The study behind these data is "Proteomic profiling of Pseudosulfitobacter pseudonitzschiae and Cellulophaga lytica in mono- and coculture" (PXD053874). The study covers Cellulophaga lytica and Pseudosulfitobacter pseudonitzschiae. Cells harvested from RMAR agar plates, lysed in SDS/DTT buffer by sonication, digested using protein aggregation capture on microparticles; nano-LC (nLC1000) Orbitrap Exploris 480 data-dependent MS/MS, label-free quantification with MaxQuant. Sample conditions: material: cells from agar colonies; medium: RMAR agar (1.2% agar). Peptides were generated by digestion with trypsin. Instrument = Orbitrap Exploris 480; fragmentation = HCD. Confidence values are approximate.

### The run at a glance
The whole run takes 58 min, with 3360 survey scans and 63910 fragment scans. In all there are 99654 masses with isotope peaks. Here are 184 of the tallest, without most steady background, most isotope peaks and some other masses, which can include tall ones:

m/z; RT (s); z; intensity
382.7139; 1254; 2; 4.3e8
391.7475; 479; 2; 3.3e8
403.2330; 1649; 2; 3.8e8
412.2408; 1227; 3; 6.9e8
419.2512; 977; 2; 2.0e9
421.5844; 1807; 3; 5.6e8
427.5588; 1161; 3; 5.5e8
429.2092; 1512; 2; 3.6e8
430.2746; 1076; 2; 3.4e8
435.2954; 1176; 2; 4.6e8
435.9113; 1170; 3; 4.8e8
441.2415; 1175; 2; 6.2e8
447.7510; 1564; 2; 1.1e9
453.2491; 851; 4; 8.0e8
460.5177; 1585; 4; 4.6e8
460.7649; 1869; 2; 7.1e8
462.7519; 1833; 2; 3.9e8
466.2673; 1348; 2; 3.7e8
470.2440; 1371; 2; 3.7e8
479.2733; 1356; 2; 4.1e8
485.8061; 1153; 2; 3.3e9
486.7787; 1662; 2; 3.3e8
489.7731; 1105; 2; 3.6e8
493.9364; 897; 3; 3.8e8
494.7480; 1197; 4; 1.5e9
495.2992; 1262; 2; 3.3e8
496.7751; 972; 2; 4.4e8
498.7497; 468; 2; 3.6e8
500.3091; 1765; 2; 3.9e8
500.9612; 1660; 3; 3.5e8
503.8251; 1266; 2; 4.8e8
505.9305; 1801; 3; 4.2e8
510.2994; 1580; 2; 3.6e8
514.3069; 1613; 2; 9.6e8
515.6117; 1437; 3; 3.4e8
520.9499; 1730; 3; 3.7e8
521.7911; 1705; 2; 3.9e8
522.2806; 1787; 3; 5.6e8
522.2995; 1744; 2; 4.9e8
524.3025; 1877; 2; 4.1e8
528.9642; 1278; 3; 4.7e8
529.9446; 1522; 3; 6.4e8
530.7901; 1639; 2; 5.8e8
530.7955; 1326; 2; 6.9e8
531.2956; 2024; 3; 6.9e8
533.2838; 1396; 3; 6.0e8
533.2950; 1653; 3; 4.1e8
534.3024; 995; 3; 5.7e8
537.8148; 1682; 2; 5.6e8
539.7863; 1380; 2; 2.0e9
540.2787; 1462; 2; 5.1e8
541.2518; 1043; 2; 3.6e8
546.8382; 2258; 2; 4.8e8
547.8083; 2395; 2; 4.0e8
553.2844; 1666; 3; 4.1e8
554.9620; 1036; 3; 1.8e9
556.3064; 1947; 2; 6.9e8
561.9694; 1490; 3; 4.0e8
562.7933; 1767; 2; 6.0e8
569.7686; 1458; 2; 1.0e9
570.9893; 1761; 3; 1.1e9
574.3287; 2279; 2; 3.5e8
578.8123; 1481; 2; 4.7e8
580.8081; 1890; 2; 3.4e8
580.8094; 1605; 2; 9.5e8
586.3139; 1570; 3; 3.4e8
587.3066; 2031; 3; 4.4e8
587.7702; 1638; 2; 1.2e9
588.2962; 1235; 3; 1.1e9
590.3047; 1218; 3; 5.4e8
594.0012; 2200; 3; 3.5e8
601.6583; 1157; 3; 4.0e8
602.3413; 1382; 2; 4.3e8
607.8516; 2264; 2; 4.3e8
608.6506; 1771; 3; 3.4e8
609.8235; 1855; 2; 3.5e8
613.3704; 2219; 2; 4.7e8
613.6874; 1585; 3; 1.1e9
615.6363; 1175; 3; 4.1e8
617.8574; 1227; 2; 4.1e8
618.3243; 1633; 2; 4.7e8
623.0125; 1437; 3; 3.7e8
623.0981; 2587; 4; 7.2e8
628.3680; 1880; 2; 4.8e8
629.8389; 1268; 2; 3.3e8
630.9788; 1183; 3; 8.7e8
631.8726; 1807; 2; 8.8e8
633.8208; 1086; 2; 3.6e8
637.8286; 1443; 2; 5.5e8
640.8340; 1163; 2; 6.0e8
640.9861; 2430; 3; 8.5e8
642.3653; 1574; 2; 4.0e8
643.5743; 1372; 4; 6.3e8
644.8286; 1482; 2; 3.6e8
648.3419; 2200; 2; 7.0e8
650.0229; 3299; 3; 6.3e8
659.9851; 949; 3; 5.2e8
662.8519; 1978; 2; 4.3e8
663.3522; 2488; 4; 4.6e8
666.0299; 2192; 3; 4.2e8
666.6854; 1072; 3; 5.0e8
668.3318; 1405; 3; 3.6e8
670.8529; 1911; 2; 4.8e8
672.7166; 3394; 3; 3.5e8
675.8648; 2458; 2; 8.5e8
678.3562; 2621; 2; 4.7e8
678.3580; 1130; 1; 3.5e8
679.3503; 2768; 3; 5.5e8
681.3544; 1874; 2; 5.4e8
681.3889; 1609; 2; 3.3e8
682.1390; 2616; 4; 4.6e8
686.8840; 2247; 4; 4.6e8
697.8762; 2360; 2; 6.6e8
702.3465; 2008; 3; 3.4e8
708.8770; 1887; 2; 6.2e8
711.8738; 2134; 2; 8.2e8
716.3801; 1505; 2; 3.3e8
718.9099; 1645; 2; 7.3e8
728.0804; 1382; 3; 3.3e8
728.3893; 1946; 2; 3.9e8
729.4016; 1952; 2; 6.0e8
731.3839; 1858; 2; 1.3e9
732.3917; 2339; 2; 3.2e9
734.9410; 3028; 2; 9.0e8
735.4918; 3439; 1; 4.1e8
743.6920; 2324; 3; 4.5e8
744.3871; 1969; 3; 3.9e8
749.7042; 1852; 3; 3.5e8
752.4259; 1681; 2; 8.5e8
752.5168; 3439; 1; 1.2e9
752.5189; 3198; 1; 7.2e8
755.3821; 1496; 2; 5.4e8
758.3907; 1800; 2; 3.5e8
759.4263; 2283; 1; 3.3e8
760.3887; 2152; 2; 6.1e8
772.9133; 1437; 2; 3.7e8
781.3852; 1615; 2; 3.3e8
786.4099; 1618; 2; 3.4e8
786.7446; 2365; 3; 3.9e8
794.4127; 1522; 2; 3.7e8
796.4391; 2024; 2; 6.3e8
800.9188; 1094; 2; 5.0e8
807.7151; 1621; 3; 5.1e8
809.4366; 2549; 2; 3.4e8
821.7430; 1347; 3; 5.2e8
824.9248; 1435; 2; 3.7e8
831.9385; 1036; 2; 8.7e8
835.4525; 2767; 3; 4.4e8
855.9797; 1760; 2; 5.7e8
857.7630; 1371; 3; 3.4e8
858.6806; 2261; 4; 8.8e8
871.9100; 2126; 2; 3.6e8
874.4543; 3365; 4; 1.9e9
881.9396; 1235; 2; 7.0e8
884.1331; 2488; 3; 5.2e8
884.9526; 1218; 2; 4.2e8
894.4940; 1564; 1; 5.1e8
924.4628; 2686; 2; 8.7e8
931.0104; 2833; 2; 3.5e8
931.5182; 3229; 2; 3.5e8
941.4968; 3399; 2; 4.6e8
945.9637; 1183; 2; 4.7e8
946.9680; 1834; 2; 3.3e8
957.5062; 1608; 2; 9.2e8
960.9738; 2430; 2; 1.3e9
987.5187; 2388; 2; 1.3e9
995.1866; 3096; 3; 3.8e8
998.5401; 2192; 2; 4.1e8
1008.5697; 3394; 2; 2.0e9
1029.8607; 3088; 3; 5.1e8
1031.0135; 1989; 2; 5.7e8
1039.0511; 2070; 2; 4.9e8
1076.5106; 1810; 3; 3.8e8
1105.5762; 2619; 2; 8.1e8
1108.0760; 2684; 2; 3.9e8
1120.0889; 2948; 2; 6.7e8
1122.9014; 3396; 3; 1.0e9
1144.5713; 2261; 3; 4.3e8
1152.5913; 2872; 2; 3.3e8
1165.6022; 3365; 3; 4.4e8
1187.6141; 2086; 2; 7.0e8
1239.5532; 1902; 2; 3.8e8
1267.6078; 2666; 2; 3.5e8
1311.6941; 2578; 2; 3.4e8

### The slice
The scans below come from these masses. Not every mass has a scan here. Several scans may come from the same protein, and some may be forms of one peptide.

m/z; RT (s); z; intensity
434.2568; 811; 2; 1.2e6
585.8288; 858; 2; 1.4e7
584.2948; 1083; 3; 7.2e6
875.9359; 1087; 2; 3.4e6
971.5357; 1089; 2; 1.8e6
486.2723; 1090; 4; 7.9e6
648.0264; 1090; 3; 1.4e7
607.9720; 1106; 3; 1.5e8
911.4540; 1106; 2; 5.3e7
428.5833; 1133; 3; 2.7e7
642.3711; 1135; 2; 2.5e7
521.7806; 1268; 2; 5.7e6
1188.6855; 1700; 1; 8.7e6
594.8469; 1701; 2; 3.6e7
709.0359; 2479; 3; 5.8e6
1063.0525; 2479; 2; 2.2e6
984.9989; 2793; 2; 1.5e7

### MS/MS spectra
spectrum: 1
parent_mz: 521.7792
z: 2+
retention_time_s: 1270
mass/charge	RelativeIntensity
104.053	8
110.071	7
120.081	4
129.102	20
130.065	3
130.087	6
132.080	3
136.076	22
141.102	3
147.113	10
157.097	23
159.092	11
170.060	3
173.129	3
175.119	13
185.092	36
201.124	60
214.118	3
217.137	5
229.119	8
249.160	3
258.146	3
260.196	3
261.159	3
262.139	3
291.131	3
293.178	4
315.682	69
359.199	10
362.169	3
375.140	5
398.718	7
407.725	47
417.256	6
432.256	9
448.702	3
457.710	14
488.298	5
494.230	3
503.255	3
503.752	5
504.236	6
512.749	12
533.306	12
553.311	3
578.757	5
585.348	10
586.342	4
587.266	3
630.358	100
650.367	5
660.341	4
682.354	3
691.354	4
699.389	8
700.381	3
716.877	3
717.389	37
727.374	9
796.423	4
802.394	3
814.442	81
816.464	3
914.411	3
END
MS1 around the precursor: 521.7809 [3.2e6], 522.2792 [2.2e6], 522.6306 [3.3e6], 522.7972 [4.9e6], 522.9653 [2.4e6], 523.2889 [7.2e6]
Fragment assignments: 175.12 -> y1, 432.26 -> y4, 533.31 -> y5, 630.36 -> y6, 315.68 -> y6^2+, 717.39 -> y7, 359.20 -> y7^2+, 814.44 -> y8, 407.73 -> y8^2+, 229.12 -> b2, 398.72 -> y8-H2O^2+, 201.12 -> a2, 157.10 -> PS-CO internal, 185.09 -> PS internal, 258.15 -> GSI internal
First choice: DIPSPTGSIR
Probability correct: 90%
Protein: Gliding motility-associated protein GldM (Celly_0757, F0RCB2)
Another precursor seems to contribute: WTDYKNHIDLVNPANKR, 4+, precursor 521.77. Ions: 417.26 -> y3, 488.30 -> y4, 585.35 -> y5, 699.39 -> y6

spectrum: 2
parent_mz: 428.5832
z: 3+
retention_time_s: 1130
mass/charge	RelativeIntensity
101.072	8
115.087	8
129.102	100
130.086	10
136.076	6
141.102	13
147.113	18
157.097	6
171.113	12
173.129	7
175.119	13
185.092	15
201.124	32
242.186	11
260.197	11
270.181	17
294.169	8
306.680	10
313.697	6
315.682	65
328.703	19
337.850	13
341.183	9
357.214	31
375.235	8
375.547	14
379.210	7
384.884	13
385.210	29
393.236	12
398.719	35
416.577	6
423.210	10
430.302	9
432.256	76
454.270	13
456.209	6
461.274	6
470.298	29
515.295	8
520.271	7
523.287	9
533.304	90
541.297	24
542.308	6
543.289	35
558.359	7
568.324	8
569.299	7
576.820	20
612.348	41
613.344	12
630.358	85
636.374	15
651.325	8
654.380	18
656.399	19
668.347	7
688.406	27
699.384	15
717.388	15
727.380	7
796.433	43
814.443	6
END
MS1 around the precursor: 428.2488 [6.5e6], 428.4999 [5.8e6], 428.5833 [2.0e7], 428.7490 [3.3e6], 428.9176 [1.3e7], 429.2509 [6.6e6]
Against scan 1, the neutral mass is about 241.18 Da heavier. The peaks in common include scan 1's y1, y4, y5, y6, y6^2+, y7 and y8. Shifted by that mass: scan 1's b2 to 470.30 (b4 here).
Fragment assignments: 175.12 -> y1, 375.24 -> y3, 432.26 -> y4, 533.30 -> y5, 630.36 -> y6, 315.68 -> y6^2+, 717.39 -> y7, 814.44 -> y8, 242.19 -> b2, 357.21 -> b3, 470.30 -> b4, 654.38 -> b6, 515.30 -> y5-H2O, 612.35 -> y6-H2O, 306.68 -> y6-H2O^2+, 699.38 -> y7-H2O, 796.43 -> y8-H2O, 398.72 -> y8-H2O^2+, 576.82 -> y11-H2O^2+, 636.37 -> b6-H2O, 157.10 -> PS-CO internal, 173.13 -> SI-CO internal, 185.09 -> PS internal, 201.12 -> SI internal, 454.27 -> KDIP internal
First choice: IKDIPSPTGSIR
Probability correct: 99%
Protein: Gliding motility-associated protein GldM (Celly_0757, F0RCB2)

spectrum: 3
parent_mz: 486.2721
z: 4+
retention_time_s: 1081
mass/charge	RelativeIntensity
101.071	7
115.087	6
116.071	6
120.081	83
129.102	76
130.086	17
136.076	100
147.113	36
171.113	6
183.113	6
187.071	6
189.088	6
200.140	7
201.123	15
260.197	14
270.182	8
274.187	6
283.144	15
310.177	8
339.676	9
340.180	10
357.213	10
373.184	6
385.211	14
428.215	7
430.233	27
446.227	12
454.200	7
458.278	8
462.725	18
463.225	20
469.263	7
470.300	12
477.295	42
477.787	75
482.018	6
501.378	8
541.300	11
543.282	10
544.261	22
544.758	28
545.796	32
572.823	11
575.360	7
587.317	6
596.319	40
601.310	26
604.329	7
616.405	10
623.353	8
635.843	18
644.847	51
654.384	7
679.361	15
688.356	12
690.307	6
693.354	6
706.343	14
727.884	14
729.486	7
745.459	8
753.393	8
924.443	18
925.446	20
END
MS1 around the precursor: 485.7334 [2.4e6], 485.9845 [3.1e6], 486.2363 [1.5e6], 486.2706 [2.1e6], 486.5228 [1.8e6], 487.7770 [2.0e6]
Against scan 2, this peptide measures about 658.33 Da heavier. The peaks in common include that scan's b3, b4 and b6. Shifted by that mass, divided by the ion's charge: that scan's y6^2+ to 644.85 (y13^2+ here).
Fragment assignments: 147.11 -> y1, 545.80 -> y11^2+, 596.32 -> y12^2+, 644.85 -> y13^2+, 430.23 -> y13^3+, 688.36 -> y14^2+, 357.21 -> b3, 470.30 -> b4, 654.38 -> b6, 129.10 -> y1-H2O, 130.09 -> y1-NH3, 587.32 -> y12-H2O^2+, 635.84 -> y13-H2O^2+, 679.36 -> y14-H2O^2+, 727.88 -> y15-H2O^2+, 482.02 -> precursor-NH3^4+
First choice: IKDIPSPTGSIRGETGSVK
Probability correct: 90%
Protein: Gliding motility-associated protein GldM (Celly_0757, F0RCB2)

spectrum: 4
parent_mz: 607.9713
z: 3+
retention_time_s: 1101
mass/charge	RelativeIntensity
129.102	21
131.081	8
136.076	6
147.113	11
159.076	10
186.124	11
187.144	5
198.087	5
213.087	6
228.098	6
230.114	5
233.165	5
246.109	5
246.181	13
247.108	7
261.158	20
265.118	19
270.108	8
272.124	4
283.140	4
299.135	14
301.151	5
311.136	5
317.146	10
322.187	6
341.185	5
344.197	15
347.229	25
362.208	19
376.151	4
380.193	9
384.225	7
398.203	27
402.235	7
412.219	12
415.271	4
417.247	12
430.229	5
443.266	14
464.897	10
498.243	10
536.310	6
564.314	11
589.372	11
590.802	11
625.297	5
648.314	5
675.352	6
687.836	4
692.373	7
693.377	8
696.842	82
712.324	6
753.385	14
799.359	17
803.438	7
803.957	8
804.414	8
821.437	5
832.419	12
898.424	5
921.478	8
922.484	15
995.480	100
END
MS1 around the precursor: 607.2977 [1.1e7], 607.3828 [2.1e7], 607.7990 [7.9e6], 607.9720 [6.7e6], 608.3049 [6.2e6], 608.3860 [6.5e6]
Fragment assignments: 322.19 -> y2, 625.30 -> y5, 712.32 -> y6, 799.36 -> y7, 898.42 -> y8, 995.48 -> y9, 498.24 -> y9^2+, 590.80 -> y11^2+, 648.31 -> y12^2+, 696.84 -> y13^2+, 753.39 -> y14^2+, 832.42 -> y16^2+, 159.08 -> b2, 317.15 -> b4, 430.23 -> b5, 687.84 -> y13-H2O^2+, 198.09 -> b3-H2O, 299.14 -> b4-H2O, 412.22 -> b5-H2O, 131.08 -> a2, 402.24 -> a5, 186.12 -> GK internal, 213.09 -> PD internal, 228.10 -> SGT-H2O internal, 246.11 -> SGT internal, 270.11 -> PDG internal, 301.15 -> DGK internal, 398.20 -> PDGK internal
First choice: ASGTLPDGKPVSSSSEFR
Probability correct: 99%
Protein: Gliding motility-associated protein GldM (Celly_0757, F0RCB2)
Another precursor seems to contribute: EYTQQFGVNK, 2+, precursor 607.30. Ions: 147.11 -> y1, 261.16 -> y2, 417.25 -> y4, 564.31 -> y5, 692.37 -> y6, 921.48 -> y8

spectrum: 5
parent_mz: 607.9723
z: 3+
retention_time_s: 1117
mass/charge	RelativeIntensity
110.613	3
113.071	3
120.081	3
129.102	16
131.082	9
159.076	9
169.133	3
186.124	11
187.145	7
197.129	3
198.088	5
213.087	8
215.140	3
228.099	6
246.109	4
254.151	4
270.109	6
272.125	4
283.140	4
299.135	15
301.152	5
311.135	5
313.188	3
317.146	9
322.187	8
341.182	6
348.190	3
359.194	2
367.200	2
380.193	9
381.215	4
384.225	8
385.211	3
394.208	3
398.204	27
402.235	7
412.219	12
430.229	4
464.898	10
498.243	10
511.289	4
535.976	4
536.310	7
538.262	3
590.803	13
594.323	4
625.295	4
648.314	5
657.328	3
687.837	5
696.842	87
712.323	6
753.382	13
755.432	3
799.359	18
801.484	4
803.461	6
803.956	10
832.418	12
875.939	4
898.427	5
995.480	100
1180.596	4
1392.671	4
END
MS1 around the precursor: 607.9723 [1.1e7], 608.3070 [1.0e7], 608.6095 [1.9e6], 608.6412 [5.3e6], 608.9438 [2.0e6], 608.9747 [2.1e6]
The same precursor as scan 4 and at about the same time. Recurring here: that scan's y8, y9, y9^2+, y11^2+, y12^2+, y13^2+, y14^2+ and y16^2+.
Fragment assignments: 322.19 -> y2, 538.26 -> y4, 625.30 -> y5, 712.32 -> y6, 799.36 -> y7, 898.43 -> y8, 995.48 -> y9, 498.24 -> y9^2+, 1180.60 -> y11, 590.80 -> y11^2+, 648.31 -> y12^2+, 1392.67 -> y13, 696.84 -> y13^2+, 753.38 -> y14^2+, 832.42 -> y16^2+, 875.94 -> y17^2+, 159.08 -> b2, 317.15 -> b4, 430.23 -> b5, 687.84 -> y13-H2O^2+, 198.09 -> b3-H2O, 299.14 -> b4-H2O, 412.22 -> b5-H2O, 131.08 -> a2, 402.24 -> a5, 169.13 -> PV-CO internal, 186.12 -> GK internal, 187.15 -> TL-CO internal, 197.13 -> PV internal, 213.09 -> PD internal, 215.14 -> TL internal, 228.10 -> SGT-H2O internal, 246.11 -> SGT internal, 270.11 -> PDG internal, 301.15 -> DGK internal, 359.19 -> SGTL internal, 398.20 -> PDGK internal, 594.32 -> PDGKPV internal, 120.08 -> immonium F
First choice: ASGTLPDGKPVSSSSEFR
Probability correct: 99%
Protein: Gliding motility-associated protein GldM (Celly_0757, F0RCB2)

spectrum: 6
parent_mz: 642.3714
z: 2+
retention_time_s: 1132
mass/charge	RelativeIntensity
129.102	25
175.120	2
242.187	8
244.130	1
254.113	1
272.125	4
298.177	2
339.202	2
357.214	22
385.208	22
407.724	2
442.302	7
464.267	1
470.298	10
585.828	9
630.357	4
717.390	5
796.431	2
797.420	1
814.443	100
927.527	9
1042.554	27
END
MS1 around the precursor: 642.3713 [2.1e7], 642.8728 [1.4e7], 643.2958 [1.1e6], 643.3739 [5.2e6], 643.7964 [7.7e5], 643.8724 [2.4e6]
Same neutral mass as scan 2, at another charge and at about the same time. Recurring here: that scan's b2, b3, b4, y1, y6, y7 and y8.
Fragment assignments: 175.12 -> y1, 630.36 -> y6, 717.39 -> y7, 814.44 -> y8, 407.72 -> y8^2+, 927.53 -> y9, 464.27 -> y9^2+, 1042.55 -> y10, 585.83 -> y11^2+, 242.19 -> b2, 357.21 -> b3, 470.30 -> b4, 796.43 -> y8-H2O, 797.42 -> y8-NH3, 339.20 -> b3-H2O, 442.30 -> a4, 244.13 -> KD internal, 298.18 -> IPS internal
First choice: IKDIPSPTGSIR
Probability correct: 99%
Protein: Gliding motility-associated protein GldM (Celly_0757, F0RCB2)

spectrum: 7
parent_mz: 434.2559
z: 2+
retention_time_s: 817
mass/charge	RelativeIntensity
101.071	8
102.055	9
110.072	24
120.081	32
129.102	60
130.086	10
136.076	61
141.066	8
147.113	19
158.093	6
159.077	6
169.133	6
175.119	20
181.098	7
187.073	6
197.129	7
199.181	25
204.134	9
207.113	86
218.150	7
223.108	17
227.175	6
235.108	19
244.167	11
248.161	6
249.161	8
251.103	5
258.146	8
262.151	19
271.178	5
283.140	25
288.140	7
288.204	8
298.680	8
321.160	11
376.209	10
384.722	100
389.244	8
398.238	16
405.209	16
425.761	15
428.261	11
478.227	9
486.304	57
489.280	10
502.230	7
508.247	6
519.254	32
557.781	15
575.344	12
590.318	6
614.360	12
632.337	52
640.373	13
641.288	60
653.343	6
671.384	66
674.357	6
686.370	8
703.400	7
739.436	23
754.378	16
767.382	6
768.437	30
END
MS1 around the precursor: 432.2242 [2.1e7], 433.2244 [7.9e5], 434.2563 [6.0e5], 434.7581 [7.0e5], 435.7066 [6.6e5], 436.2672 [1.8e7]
Fragment assignments: 175.12 -> y1, 288.20 -> y2, 486.30 -> y4, 614.36 -> y5, 671.38 -> y6, 768.44 -> y7, 384.72 -> y7^2+, 197.13 -> b2, 158.09 -> y1-NH3, 271.18 -> y2-NH3, 298.68 -> y5-H2O^2+, 376.21 -> y7-NH3^2+, 169.13 -> a2, 283.14 -> PGQ internal, 101.07 -> immonium Q
First choice: VPGQPTIR
Probability correct: 99%
Protein: Gliding motility-associated protein GldM (Celly_0757, F0RCB2)

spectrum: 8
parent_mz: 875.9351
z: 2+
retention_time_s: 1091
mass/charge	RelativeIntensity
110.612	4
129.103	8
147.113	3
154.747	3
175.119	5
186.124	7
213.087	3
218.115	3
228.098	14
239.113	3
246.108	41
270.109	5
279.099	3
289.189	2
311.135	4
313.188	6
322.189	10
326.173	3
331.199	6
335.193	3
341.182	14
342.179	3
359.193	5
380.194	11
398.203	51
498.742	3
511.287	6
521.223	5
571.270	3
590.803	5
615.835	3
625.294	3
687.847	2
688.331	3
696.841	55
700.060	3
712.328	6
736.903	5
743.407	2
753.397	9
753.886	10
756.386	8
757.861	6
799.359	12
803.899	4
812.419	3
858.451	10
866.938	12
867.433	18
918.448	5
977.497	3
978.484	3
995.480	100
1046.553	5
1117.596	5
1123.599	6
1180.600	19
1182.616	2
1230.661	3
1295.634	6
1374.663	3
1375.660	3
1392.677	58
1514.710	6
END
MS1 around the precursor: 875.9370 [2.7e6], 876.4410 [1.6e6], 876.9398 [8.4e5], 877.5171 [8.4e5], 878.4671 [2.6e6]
Against scan 4, the neutral mass is about 71.04 Da lighter. Recurring here: that scan's y2, y5, y6, y7, y9, y11^2+ and y13^2+. Moved by the same mass: scan 4's b4 to 246.11 (b3 here), b5 to 359.19 (b4 here).
Fragment assignments: 175.12 -> y1, 322.19 -> y2, 625.29 -> y5, 712.33 -> y6, 799.36 -> y7, 995.48 -> y9, 1180.60 -> y11, 590.80 -> y11^2+, 1295.63 -> y12, 1392.68 -> y13, 696.84 -> y13^2+, 803.90 -> y15^2+, 246.11 -> b3, 359.19 -> b4, 571.27 -> b6, 756.39 -> b8, 1374.66 -> y13-H2O, 1375.66 -> y13-NH3, 688.33 -> y13-NH3^2+, 228.10 -> b3-H2O, 341.18 -> b4-H2O, 218.12 -> a3, 331.20 -> a4, 866.94 -> precursor-H2O^2+, 186.12 -> GK internal, 213.09 -> PD internal, 270.11 -> PDG internal, 326.17 -> LPD internal, 398.20 -> PDGK internal, 867.43 -> precursor-H2O^2+ isotope
First choice: SGTLPDGKPVSSSSEFR
Probability correct: 99%
Protein: Gliding motility-associated protein GldM (Celly_0757, F0RCB2)

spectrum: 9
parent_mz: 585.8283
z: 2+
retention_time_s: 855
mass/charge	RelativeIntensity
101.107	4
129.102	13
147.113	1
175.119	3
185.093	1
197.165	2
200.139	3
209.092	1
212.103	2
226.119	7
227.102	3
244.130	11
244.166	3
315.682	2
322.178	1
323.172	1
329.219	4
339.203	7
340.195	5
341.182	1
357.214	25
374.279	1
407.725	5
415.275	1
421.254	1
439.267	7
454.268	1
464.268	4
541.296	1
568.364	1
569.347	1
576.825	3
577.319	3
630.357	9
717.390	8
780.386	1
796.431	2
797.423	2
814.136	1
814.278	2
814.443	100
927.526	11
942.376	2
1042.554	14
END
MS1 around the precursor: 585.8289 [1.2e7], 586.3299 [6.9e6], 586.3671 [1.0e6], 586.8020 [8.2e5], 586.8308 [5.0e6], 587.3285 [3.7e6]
Compared with scan 2, this peptide measures about 113.09 Da lighter. Shared peaks include scan 2's y1, y6, y6^2+, y7 and y8. Shifted by that mass: scan 2's b3 to 244.13 (b2 here), b4 to 357.21 (b3 here), b6 to 541.30 (b5 here).
Fragment assignments: 175.12 -> y1, 630.36 -> y6, 315.68 -> y6^2+, 717.39 -> y7, 814.44 -> y8, 407.73 -> y8^2+, 927.53 -> y9, 464.27 -> y9^2+, 1042.55 -> y10, 244.13 -> b2, 357.21 -> b3, 454.27 -> b4, 541.30 -> b5, 797.42 -> y8-NH3, 226.12 -> b2-H2O, 227.10 -> b2-NH3, 339.20 -> b3-H2O, 101.11 -> a1, 329.22 -> a3, 576.83 -> precursor-H2O^2+, 577.32 -> precursor-NH3^2+, 185.09 -> PS internal
First choice: KDIPSPTGSIR
Probability correct: 99%
Protein: Gliding motility-associated protein GldM (Celly_0757, F0RCB2)

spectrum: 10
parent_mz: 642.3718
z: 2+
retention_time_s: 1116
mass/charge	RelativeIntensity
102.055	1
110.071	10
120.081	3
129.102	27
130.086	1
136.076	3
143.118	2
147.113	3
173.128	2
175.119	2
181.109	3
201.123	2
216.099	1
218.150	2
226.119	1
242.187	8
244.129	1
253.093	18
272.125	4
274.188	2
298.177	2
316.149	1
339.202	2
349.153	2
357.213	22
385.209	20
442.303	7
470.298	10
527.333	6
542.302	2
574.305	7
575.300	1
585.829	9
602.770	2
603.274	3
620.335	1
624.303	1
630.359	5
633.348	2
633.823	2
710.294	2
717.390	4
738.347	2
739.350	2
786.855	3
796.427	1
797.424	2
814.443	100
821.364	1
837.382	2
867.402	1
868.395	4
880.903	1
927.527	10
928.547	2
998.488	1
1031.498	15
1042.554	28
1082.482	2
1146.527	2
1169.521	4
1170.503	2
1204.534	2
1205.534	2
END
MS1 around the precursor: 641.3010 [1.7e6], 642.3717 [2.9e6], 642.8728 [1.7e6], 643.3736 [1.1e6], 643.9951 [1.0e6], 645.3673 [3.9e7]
Same precursor as scan 6 and at about the same time. Shared peaks include scan 6's b4, y1, y6, y7, y8, y9, y10 and y11^2+.
Fragment assignments: 175.12 -> y1, 630.36 -> y6, 717.39 -> y7, 814.44 -> y8, 927.53 -> y9, 1042.55 -> y10, 585.83 -> y11^2+, 242.19 -> b2, 357.21 -> b3, 470.30 -> b4, 796.43 -> y8-H2O, 797.42 -> y8-NH3, 339.20 -> b3-H2O, 442.30 -> a4, 173.13 -> SI-CO internal, 201.12 -> SI internal, 244.13 -> KD internal, 298.18 -> IPS internal
First choice: IKDIPSPTGSIR
Probability correct: 99%
Protein: Gliding motility-associated protein GldM (Celly_0757, F0RCB2)

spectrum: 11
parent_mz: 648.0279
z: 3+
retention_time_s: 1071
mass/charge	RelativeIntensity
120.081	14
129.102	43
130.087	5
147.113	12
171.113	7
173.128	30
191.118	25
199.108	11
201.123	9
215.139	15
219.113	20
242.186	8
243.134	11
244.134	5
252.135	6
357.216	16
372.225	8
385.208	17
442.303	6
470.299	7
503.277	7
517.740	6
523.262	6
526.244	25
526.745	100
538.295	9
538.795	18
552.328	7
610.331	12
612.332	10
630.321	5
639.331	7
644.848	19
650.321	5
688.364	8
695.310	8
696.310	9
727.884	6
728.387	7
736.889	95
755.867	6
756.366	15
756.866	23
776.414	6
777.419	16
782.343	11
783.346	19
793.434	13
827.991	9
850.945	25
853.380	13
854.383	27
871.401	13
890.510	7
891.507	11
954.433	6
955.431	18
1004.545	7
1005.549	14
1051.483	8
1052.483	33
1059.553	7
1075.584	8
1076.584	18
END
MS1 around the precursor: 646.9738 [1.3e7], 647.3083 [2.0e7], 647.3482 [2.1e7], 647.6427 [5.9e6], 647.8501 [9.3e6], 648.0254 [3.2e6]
Same neutral mass as scan 3, in a different charge state and at about the same time. Shared peaks include scan 3's b3, b4, y1, y13^2+ and y14^2+.
Fragment assignments: 147.11 -> y1, 644.85 -> y13^2+, 688.36 -> y14^2+, 736.89 -> y15^2+, 793.43 -> y16^2+, 850.95 -> y17^2+, 610.33 -> y18^3+, 242.19 -> b2, 357.22 -> b3, 470.30 -> b4, 129.10 -> y1-H2O, 130.09 -> y1-NH3, 372.23 -> y4-H2O, 727.88 -> y15-H2O^2+, 442.30 -> a4, 728.39 -> y15-H2O^2+ isotope
First choice: IKDIPSPTGSIRGETGSVK
Probability correct: 90%
Protein: Gliding motility-associated protein GldM (Celly_0757, F0RCB2)
Another precursor seems to contribute: LEPTASGDSFGGR, 2+, precursor 647.31. Ions: 243.13 -> b2, 523.26 -> y5, 695.31 -> y7, 782.34 -> y8, 853.38 -> y9, 954.43 -> y10, 1051.48 -> y11

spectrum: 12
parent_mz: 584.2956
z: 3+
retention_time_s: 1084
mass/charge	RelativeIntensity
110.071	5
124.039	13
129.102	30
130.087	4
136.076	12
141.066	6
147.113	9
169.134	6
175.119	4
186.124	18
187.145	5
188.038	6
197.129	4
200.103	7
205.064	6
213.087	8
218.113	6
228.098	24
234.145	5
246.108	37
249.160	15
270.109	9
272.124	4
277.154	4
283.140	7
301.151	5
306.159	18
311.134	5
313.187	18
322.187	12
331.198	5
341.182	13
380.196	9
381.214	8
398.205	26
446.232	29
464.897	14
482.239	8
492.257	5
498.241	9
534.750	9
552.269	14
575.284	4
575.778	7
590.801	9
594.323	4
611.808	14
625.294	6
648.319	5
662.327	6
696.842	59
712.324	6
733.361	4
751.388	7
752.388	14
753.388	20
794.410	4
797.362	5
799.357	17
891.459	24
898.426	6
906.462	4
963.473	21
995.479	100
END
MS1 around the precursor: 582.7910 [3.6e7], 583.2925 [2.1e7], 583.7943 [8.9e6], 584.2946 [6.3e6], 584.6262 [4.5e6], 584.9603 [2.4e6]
The same neutral mass as scan 8, at another charge and at about the same time. Recurring here: scan 8's y1, y2, y5, y6, y7, y9, y11^2+ and y13^2+.
Fragment assignments: 175.12 -> y1, 322.19 -> y2, 625.29 -> y5, 712.32 -> y6, 799.36 -> y7, 898.43 -> y8, 995.48 -> y9, 498.24 -> y9^2+, 590.80 -> y11^2+, 648.32 -> y12^2+, 696.84 -> y13^2+, 753.39 -> y14^2+, 246.11 -> b3, 228.10 -> b3-H2O, 341.18 -> b4-H2O, 218.11 -> a3, 169.13 -> PV-CO internal, 186.12 -> GK internal, 197.13 -> PV internal, 213.09 -> PD internal, 270.11 -> PDG internal, 301.15 -> DGK internal, 398.21 -> PDGK internal, 594.32 -> PDGKPV internal
First choice: SGTLPDGKPVSSSSEFR
Probability correct: 99%
Protein: Gliding motility-associated protein GldM (Celly_0757, F0RCB2)

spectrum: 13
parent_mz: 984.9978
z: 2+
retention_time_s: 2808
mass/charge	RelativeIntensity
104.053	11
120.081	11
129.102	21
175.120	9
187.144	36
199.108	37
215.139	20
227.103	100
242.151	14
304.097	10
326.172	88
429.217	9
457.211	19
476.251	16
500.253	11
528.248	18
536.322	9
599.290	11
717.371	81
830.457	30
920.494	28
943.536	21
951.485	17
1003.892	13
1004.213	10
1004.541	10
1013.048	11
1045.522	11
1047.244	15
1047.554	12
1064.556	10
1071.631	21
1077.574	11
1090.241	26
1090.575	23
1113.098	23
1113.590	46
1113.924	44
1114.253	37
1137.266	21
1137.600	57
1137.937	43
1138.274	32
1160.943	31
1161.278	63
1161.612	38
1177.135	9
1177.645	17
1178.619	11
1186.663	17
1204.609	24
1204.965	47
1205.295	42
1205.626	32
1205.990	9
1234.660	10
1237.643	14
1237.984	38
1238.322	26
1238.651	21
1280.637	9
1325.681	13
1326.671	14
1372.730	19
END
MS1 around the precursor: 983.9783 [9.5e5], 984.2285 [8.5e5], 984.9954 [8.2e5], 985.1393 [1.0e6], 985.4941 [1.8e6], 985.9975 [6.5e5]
Fragment assignments: 476.25 -> y4, 951.49 -> y8, 1064.56 -> y9, 1178.62 -> y10, 1325.68 -> y11, 304.10 -> b3, 129.10 -> y1-H2O, 1047.55 -> y9-NH3, 1161.61 -> y10-NH3, 104.05 -> immonium M, 120.08 -> immonium F
First choice: GDMVQIFNIQAYITNNK
Probability correct: 90%
Protein: Gliding motility-associated protein GldM (Celly_0757, F0RCB2)

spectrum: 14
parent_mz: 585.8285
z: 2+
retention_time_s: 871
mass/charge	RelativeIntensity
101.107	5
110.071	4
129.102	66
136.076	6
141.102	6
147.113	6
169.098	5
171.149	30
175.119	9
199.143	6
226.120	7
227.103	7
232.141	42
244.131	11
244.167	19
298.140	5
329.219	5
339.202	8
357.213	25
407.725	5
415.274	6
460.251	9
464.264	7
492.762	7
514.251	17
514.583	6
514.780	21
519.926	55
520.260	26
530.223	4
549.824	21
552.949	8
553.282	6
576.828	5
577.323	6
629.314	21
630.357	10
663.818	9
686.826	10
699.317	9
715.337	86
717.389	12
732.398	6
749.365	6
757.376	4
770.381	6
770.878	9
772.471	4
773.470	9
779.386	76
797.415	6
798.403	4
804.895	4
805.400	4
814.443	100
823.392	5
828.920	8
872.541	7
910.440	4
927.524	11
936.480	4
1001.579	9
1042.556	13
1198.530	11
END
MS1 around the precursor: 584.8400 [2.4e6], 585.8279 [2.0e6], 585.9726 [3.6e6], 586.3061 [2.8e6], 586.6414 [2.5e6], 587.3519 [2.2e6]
Same precursor as scan 9 and at about the same time. The peaks in common include that scan's y1, y6, y7, y8, y8^2+, y9, y9^2+ and y10.
Fragment assignments: 175.12 -> y1, 630.36 -> y6, 717.39 -> y7, 814.44 -> y8, 407.73 -> y8^2+, 927.52 -> y9, 464.26 -> y9^2+, 1042.56 -> y10, 244.13 -> b2, 357.21 -> b3, 797.42 -> y8-NH3, 226.12 -> b2-H2O, 227.10 -> b2-NH3, 339.20 -> b3-H2O, 101.11 -> a1, 329.22 -> a3, 576.83 -> precursor-H2O^2+
First choice: KDIPSPTGSIR
Probability correct: 99%
Protein: Gliding motility-associated protein GldM (Celly_0757, F0RCB2)

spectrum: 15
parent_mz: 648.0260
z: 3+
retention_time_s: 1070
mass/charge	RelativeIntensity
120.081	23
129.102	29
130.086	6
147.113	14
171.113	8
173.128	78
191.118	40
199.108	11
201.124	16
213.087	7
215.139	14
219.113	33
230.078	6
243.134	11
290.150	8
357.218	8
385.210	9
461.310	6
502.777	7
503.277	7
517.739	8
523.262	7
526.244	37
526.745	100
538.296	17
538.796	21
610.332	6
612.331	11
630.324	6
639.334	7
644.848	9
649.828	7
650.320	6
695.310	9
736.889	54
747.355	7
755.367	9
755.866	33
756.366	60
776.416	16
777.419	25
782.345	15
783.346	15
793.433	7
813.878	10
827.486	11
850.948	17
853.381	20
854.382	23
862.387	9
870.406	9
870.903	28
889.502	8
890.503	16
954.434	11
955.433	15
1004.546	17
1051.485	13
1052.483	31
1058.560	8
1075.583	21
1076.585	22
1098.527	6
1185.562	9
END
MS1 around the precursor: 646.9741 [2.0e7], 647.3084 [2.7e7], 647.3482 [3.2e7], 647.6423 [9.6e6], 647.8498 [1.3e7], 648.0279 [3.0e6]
The same neutral mass as scan 3, in a different charge state and at about the same time. The peaks in common include that scan's b3, y1 and y13^2+.
Fragment assignments: 147.11 -> y1, 644.85 -> y13^2+, 736.89 -> y15^2+, 793.43 -> y16^2+, 850.95 -> y17^2+, 610.33 -> y18^3+, 357.22 -> b3, 129.10 -> y1-H2O, 130.09 -> y1-NH3
First choice: IKDIPSPTGSIRGETGSVK
Probability correct: 90%
Protein: Gliding motility-associated protein GldM (Celly_0757, F0RCB2)
Another precursor seems to contribute: LEPTASGDSFGGR, 2+, precursor 647.31. Ions: 243.13 -> b2, 523.26 -> y5, 695.31 -> y7, 782.35 -> y8, 853.38 -> y9, 954.43 -> y10, 1051.49 -> y11

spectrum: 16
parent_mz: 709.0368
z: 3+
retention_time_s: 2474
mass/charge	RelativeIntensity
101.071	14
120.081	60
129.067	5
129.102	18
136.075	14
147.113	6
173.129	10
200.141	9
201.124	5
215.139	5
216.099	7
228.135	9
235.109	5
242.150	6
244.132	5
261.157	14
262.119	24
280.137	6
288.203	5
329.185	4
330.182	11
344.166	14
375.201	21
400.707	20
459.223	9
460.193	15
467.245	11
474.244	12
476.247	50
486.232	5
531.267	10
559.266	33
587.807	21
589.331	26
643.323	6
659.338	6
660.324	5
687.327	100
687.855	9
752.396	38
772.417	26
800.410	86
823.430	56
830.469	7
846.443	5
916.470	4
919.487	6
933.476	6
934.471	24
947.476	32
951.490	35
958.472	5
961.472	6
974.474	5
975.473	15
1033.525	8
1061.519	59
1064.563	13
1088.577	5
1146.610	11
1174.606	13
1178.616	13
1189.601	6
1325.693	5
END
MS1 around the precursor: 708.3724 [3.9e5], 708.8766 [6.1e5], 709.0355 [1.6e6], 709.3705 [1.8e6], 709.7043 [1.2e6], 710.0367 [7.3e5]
Compared with scan 13, this peptide measures about 156.11 Da heavier. Shared peaks include that scan's y4, y8, y9, y10 and y11. Shifted by that mass: that scan's b3 to 460.19 (b4 here).
Fragment assignments: 147.11 -> y1, 261.16 -> y2, 375.20 -> y3, 476.25 -> y4, 589.33 -> y5, 752.40 -> y6, 823.43 -> y7, 951.49 -> y8, 1064.56 -> y9, 1178.62 -> y10, 1325.69 -> y11, 460.19 -> b4, 559.27 -> b5, 280.14 -> b5^2+, 687.33 -> b6, 344.17 -> b6^2+, 800.41 -> b7, 400.71 -> b7^2+, 947.48 -> b8, 474.24 -> b8^2+, 1061.52 -> b9, 531.27 -> b9^2+, 1174.61 -> b10, 587.81 -> b10^2+, 129.10 -> y1-H2O, 244.13 -> y2-NH3, 459.22 -> y4-NH3, 933.48 -> y8-H2O, 934.47 -> y8-NH3, 467.25 -> y8-H2O^2+, 643.32 -> b11-NH3^2+, 772.42 -> a7, 919.49 -> a8, 1033.53 -> a9, 1146.61 -> a10, 200.14 -> VQ-CO internal, 215.14 -> IT internal, 216.10 -> TN internal, 228.14 -> VQ internal, 235.11 -> AY internal, 242.15 -> QI internal, 262.12 -> FN internal, 329.19 -> ITN internal, 101.07 -> immonium Q, 120.08 -> immonium F, 136.08 -> immonium Y
First choice: RGDMVQIFNIQAYITNNK
Probability correct: 99%
Protein: Gliding motility-associated protein GldM (Celly_0757, F0RCB2)

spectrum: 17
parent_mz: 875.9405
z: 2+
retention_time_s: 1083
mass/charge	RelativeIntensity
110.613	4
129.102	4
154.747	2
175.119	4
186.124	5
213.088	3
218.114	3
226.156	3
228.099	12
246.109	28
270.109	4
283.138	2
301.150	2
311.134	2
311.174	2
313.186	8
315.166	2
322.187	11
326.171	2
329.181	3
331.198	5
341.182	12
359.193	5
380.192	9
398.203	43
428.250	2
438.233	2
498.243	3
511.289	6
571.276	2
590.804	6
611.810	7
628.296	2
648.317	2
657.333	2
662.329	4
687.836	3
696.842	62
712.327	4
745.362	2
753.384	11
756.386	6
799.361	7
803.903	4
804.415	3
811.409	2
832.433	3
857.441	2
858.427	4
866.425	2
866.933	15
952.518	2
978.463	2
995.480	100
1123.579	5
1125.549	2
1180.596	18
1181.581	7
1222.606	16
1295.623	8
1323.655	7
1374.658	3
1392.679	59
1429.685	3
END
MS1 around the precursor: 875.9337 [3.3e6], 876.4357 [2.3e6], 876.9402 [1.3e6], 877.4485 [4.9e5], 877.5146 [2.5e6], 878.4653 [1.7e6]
Same neutral mass as scan 12, in a different charge state and at about the same time. Shared peaks include that scan's y6, y7, y9, y9^2+, y11^2+, y12^2+, y13^2+ and y14^2+.
Fragment assignments: 175.12 -> y1, 322.19 -> y2, 712.33 -> y6, 799.36 -> y7, 995.48 -> y9, 498.24 -> y9^2+, 1123.58 -> y10, 1180.60 -> y11, 590.80 -> y11^2+, 1295.62 -> y12, 648.32 -> y12^2+, 1392.68 -> y13, 696.84 -> y13^2+, 753.38 -> y14^2+, 803.90 -> y15^2+, 246.11 -> b3, 359.19 -> b4, 571.28 -> b6, 628.30 -> b7, 756.39 -> b8, 952.52 -> b10, 1429.69 -> b15, 978.46 -> y9-NH3, 1374.66 -> y13-H2O, 687.84 -> y13-H2O^2+, 228.10 -> b3-H2O, 341.18 -> b4-H2O, 438.23 -> b5-H2O, 218.11 -> a3, 331.20 -> a4, 866.93 -> precursor-H2O^2+, 186.12 -> GK internal, 213.09 -> PD internal, 226.16 -> KP internal, 270.11 -> PDG internal, 301.15 -> DGK internal, 326.17 -> LPD internal, 398.20 -> PDGK internal
First choice: SGTLPDGKPVSSSSEFR
Probability correct: 99%
Protein: Gliding motility-associated protein GldM (Celly_0757, F0RCB2)

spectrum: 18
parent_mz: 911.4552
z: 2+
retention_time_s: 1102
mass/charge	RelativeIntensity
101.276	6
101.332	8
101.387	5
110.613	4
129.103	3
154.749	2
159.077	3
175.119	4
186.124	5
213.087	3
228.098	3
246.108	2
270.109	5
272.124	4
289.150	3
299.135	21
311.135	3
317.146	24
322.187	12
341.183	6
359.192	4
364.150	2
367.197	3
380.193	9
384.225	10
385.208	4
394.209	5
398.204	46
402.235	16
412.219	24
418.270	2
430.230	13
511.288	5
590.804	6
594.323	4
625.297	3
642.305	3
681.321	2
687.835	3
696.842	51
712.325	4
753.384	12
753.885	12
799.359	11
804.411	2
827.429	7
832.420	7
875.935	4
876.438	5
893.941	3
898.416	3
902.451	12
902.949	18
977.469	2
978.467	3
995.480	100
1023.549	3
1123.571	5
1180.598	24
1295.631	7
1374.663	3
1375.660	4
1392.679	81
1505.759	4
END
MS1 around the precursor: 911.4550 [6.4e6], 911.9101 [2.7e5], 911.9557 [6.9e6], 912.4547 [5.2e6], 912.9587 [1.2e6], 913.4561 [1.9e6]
Same neutral mass as scan 5, at another charge and at about the same time. Shared peaks include scan 5's y9, y11, y11^2+, y13, y13^2+, y14^2+, y16^2+ and y17^2+.
Fragment assignments: 175.12 -> y1, 322.19 -> y2, 625.30 -> y5, 712.33 -> y6, 799.36 -> y7, 995.48 -> y9, 1123.57 -> y10, 1180.60 -> y11, 590.80 -> y11^2+, 1295.63 -> y12, 1392.68 -> y13, 696.84 -> y13^2+, 1505.76 -> y14, 753.38 -> y14^2+, 832.42 -> y16^2+, 875.94 -> y17^2+, 159.08 -> b2, 317.15 -> b4, 430.23 -> b5, 642.31 -> b7, 827.43 -> b9, 1023.55 -> b11, 977.47 -> y9-H2O, 1374.66 -> y13-H2O, 1375.66 -> y13-NH3, 687.84 -> y13-H2O^2+, 299.14 -> b4-H2O, 412.22 -> b5-H2O, 681.32 -> b8-H2O, 289.15 -> a4, 402.24 -> a5, 902.45 -> precursor-H2O^2+, 186.12 -> GK internal, 213.09 -> PD internal, 228.10 -> SGT-H2O internal, 246.11 -> SGT internal, 270.11 -> PDG internal, 359.19 -> SGTL internal, 364.15 -> SEF internal, 398.20 -> PDGK internal, 594.32 -> PDGKPV internal, 753.89 -> y14^2+ isotope, 876.44 -> y17^2+ isotope, 902.95 -> precursor-H2O^2+ isotope, 978.47 -> y9-H2O isotope
First choice: ASGTLPDGKPVSSSSEFR
Probability correct: 99%
Protein: Gliding motility-associated protein GldM (Celly_0757, F0RCB2)

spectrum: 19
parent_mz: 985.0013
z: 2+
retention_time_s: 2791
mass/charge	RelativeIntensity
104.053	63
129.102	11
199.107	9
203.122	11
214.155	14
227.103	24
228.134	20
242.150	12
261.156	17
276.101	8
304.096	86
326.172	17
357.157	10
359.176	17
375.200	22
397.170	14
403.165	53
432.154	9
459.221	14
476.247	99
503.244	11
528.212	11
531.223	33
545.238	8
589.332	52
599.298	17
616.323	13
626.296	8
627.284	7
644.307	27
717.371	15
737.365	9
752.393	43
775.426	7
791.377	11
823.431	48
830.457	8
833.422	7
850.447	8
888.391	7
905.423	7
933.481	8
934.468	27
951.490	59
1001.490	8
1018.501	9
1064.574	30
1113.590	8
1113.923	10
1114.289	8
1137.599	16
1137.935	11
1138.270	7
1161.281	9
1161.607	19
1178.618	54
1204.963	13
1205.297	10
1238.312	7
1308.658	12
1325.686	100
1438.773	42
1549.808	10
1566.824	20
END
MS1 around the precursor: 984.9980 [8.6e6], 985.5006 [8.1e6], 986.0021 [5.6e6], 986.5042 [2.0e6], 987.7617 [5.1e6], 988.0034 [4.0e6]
The same precursor as scan 13 and at about the same time. Shared peaks include that scan's b3, y4, y8, y9, y10 and y11.
Fragment assignments: 261.16 -> y2, 375.20 -> y3, 476.25 -> y4, 589.33 -> y5, 752.39 -> y6, 823.43 -> y7, 951.49 -> y8, 1064.57 -> y9, 1178.62 -> y10, 1325.69 -> y11, 1438.77 -> y12, 1566.82 -> y13, 304.10 -> b3, 403.17 -> b4, 531.22 -> b5, 644.31 -> b6, 791.38 -> b7, 905.42 -> b8, 1018.50 -> b9, 129.10 -> y1-H2O, 459.22 -> y4-NH3, 933.48 -> y8-H2O, 934.47 -> y8-NH3, 1308.66 -> y11-NH3, 1549.81 -> y13-NH3, 626.30 -> b6-H2O, 627.28 -> b6-NH3, 888.39 -> b8-NH3, 276.10 -> a3, 214.16 -> QI-CO internal, 228.13 -> VQ internal, 242.15 -> QI internal, 359.18 -> MVQ internal, 104.05 -> immonium M
First choice: GDMVQIFNIQAYITNNK
Probability correct: 99%
Protein: Gliding motility-associated protein GldM (Celly_0757, F0RCB2)

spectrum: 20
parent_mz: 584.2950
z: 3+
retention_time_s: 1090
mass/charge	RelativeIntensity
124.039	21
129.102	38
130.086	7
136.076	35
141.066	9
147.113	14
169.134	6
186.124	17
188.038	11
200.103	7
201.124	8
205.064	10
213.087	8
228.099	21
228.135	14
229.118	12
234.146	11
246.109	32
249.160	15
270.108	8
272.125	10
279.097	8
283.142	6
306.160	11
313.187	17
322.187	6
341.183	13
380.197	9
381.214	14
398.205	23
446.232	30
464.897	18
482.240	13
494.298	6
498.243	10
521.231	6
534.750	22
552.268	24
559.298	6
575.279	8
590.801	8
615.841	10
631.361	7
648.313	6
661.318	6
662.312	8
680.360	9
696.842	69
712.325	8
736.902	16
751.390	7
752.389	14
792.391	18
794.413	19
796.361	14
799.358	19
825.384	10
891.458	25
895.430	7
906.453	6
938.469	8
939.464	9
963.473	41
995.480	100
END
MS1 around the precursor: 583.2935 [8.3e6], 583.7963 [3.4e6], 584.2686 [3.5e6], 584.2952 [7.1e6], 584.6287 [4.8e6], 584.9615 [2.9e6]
Same precursor as scan 12 and at about the same time. Recurring here: that scan's y2, y6, y7, y9, y9^2+, y11^2+, y12^2+ and y13^2+.
Fragment assignments: 322.19 -> y2, 712.33 -> y6, 799.36 -> y7, 995.48 -> y9, 498.24 -> y9^2+, 590.80 -> y11^2+, 648.31 -> y12^2+, 696.84 -> y13^2+, 246.11 -> b3, 521.23 -> y4-NH3, 228.10 -> b3-H2O, 341.18 -> b4-H2O, 270.11 -> PDG internal, 398.21 -> PDGK internal
First choice: SGTLPDGKPVSSSSEFR
Probability correct: 99%
Protein: Gliding motility-associated protein GldM (Celly_0757, F0RCB2)

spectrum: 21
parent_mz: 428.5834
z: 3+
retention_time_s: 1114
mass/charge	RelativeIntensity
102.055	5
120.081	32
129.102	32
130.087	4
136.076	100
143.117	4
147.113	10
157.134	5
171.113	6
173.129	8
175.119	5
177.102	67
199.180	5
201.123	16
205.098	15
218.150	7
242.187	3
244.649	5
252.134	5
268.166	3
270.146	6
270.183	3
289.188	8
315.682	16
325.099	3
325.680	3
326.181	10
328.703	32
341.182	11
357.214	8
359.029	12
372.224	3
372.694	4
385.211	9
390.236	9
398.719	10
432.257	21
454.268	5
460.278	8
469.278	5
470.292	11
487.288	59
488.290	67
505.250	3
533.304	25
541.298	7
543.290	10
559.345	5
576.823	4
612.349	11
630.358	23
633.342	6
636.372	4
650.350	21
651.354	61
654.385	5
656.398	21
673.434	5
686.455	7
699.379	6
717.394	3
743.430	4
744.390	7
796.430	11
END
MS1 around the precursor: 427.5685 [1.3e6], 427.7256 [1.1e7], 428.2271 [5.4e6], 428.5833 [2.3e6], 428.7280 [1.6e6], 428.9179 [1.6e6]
The same neutral mass as scan 6, at another charge and at about the same time. Recurring here: scan 6's b2, b3, y1, y6 and y7.
Fragment assignments: 175.12 -> y1, 432.26 -> y4, 533.30 -> y5, 630.36 -> y6, 315.68 -> y6^2+, 717.39 -> y7, 242.19 -> b2, 357.21 -> b3, 654.39 -> b6, 612.35 -> y6-H2O, 699.38 -> y7-H2O, 796.43 -> y8-H2O, 398.72 -> y8-H2O^2+, 576.82 -> y11-H2O^2+, 636.37 -> b6-H2O
First choice: IKDIPSPTGSIR
Probability correct: 99%
Protein: Gliding motility-associated protein GldM (Celly_0757, F0RCB2)
Another precursor seems to contribute: GFYPTAAK, 2+, precursor 427.73. Ions: 147.11 -> y1, 205.10 -> b2, 218.15 -> y2, 289.19 -> y3, 390.24 -> y4, 487.29 -> y5, 650.35 -> y6

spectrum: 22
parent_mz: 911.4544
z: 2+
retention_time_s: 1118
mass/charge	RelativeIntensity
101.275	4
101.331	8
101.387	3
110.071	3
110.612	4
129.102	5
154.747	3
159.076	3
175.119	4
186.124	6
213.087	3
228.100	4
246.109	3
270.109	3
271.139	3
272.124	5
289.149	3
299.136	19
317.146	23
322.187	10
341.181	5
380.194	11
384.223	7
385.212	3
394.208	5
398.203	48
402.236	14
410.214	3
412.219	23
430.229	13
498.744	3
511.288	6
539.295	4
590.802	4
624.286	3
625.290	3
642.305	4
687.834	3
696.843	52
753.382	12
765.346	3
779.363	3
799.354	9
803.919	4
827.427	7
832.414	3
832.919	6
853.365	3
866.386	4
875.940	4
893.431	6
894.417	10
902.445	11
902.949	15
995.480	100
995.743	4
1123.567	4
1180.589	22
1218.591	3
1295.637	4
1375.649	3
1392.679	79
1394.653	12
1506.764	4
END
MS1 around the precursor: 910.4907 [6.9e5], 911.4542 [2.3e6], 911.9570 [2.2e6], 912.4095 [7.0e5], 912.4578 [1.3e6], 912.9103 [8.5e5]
The same neutral mass as scan 5, at another charge and at about the same time. Shared peaks include scan 5's y9, y11, y11^2+, y13, y13^2+, y14^2+, y16^2+ and y17^2+.
Fragment assignments: 175.12 -> y1, 322.19 -> y2, 625.29 -> y5, 799.35 -> y7, 995.48 -> y9, 1123.57 -> y10, 1180.59 -> y11, 590.80 -> y11^2+, 1295.64 -> y12, 1392.68 -> y13, 696.84 -> y13^2+, 753.38 -> y14^2+, 803.92 -> y15^2+, 832.41 -> y16^2+, 875.94 -> y17^2+, 159.08 -> b2, 317.15 -> b4, 430.23 -> b5, 642.31 -> b7, 827.43 -> b9, 1375.65 -> y13-NH3, 687.83 -> y13-H2O^2+, 299.14 -> b4-H2O, 412.22 -> b5-H2O, 289.15 -> a4, 402.24 -> a5, 902.45 -> precursor-H2O^2+, 902.95 -> precursor-NH3^2+, 186.12 -> GK internal, 213.09 -> PD internal, 228.10 -> SGT-H2O internal, 246.11 -> SGT internal, 270.11 -> PDG internal, 398.20 -> PDGK internal, 832.92 -> y16^2+ isotope
First choice: ASGTLPDGKPVSSSSEFR
Probability correct: 99%
Protein: Gliding motility-associated protein GldM (Celly_0757, F0RCB2)

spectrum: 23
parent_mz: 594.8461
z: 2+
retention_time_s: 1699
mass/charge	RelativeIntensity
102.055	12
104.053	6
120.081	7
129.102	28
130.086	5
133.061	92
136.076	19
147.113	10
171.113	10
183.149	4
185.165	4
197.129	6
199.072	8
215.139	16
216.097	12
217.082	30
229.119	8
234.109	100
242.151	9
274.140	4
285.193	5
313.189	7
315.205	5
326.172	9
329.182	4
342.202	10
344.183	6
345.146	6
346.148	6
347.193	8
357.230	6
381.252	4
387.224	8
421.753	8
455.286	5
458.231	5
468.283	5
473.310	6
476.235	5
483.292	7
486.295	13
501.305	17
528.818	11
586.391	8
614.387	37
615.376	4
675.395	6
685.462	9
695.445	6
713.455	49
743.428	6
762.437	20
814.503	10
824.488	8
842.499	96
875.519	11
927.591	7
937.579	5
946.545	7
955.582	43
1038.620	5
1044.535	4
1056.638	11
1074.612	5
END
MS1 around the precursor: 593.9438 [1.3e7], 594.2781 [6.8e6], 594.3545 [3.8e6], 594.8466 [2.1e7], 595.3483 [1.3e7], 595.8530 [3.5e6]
Fragment assignments: 133.06 -> y1, 234.11 -> y2, 347.19 -> y3, 476.24 -> y4, 315.21 -> b3, 501.31 -> b5, 614.39 -> b6, 713.46 -> b7, 357.23 -> b7^2+, 842.50 -> b8, 421.75 -> b8^2+, 955.58 -> b9, 1056.64 -> b10, 528.82 -> b10^2+, 216.10 -> y2-H2O, 217.08 -> y2-NH3, 329.18 -> y3-H2O, 483.29 -> b5-H2O, 242.15 -> b5-H2O^2+, 695.45 -> b7-H2O, 824.49 -> b8-H2O, 937.58 -> b9-H2O, 1038.62 -> b10-H2O, 473.31 -> a5, 586.39 -> a6, 685.46 -> a7, 814.50 -> a8, 927.59 -> a9, 197.13 -> IT-H2O internal, 215.14 -> IT internal, 229.12 -> VE internal, 274.14 -> VSS internal, 326.17 -> EIT-H2O internal, 342.20 -> LVE internal, 344.18 -> EIT internal, 387.22 -> SSVL internal, 455.29 -> LVEI internal, 102.06 -> immonium E
First choice: KVSSVLVEITN
Probability correct: 99%
Protein: Gliding motility-associated protein GldM (Celly_0757, F0RCB2)

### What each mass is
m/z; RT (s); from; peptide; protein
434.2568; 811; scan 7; VPGQPTIR; Gliding motility-associated protein GldM (F0RCB2)
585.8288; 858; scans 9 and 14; KDIPSPTGSIR; Gliding motility-associated protein GldM (F0RCB2)
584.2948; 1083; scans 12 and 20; SGTLPDGKPVSSSSEFR; Gliding motility-associated protein GldM (F0RCB2)
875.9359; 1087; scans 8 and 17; SGTLPDGKPVSSSSEFR; Gliding motility-associated protein GldM (F0RCB2)
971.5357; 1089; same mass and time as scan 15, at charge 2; IKDIPSPTGSIRGETGSVK; Gliding motility-associated protein GldM (F0RCB2)
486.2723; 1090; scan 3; IKDIPSPTGSIRGETGSVK; Gliding motility-associated protein GldM (F0RCB2)
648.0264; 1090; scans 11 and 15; IKDIPSPTGSIRGETGSVK; Gliding motility-associated protein GldM (F0RCB2)
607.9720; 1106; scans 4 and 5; ASGTLPDGKPVSSSSEFR; Gliding motility-associated protein GldM (F0RCB2)
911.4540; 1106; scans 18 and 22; ASGTLPDGKPVSSSSEFR; Gliding motility-associated protein GldM (F0RCB2)
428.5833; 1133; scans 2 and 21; IKDIPSPTGSIR; Gliding motility-associated protein GldM (F0RCB2)
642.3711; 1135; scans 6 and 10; IKDIPSPTGSIR; Gliding motility-associated protein GldM (F0RCB2)
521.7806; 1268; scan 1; DIPSPTGSIR; Gliding motility-associated protein GldM (F0RCB2)
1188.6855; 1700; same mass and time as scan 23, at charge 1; KVSSVLVEITN; Gliding motility-associated protein GldM (F0RCB2)
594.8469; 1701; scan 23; KVSSVLVEITN; Gliding motility-associated protein GldM (F0RCB2)
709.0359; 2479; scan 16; RGDMVQIFNIQAYITNNK; Gliding motility-associated protein GldM (F0RCB2)
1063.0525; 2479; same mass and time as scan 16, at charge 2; RGDMVQIFNIQAYITNNK; Gliding motility-associated protein GldM (F0RCB2)
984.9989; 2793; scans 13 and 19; GDMVQIFNIQAYITNNK; Gliding motility-associated protein GldM (F0RCB2)

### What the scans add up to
- Scans 1, 2, 3, 4, 5, 6, 7, 8, 9, 10, 11, 12, 13, 14, 15, 16, 17, 18, 19, 20, 21, 22 and 23: 10 peptides of Gliding motility-associated protein GldM (Celly_0757, F0RCB2). These scans cover residues 391-427, 460-467, 486-503 and 509-519 of its 519 residues.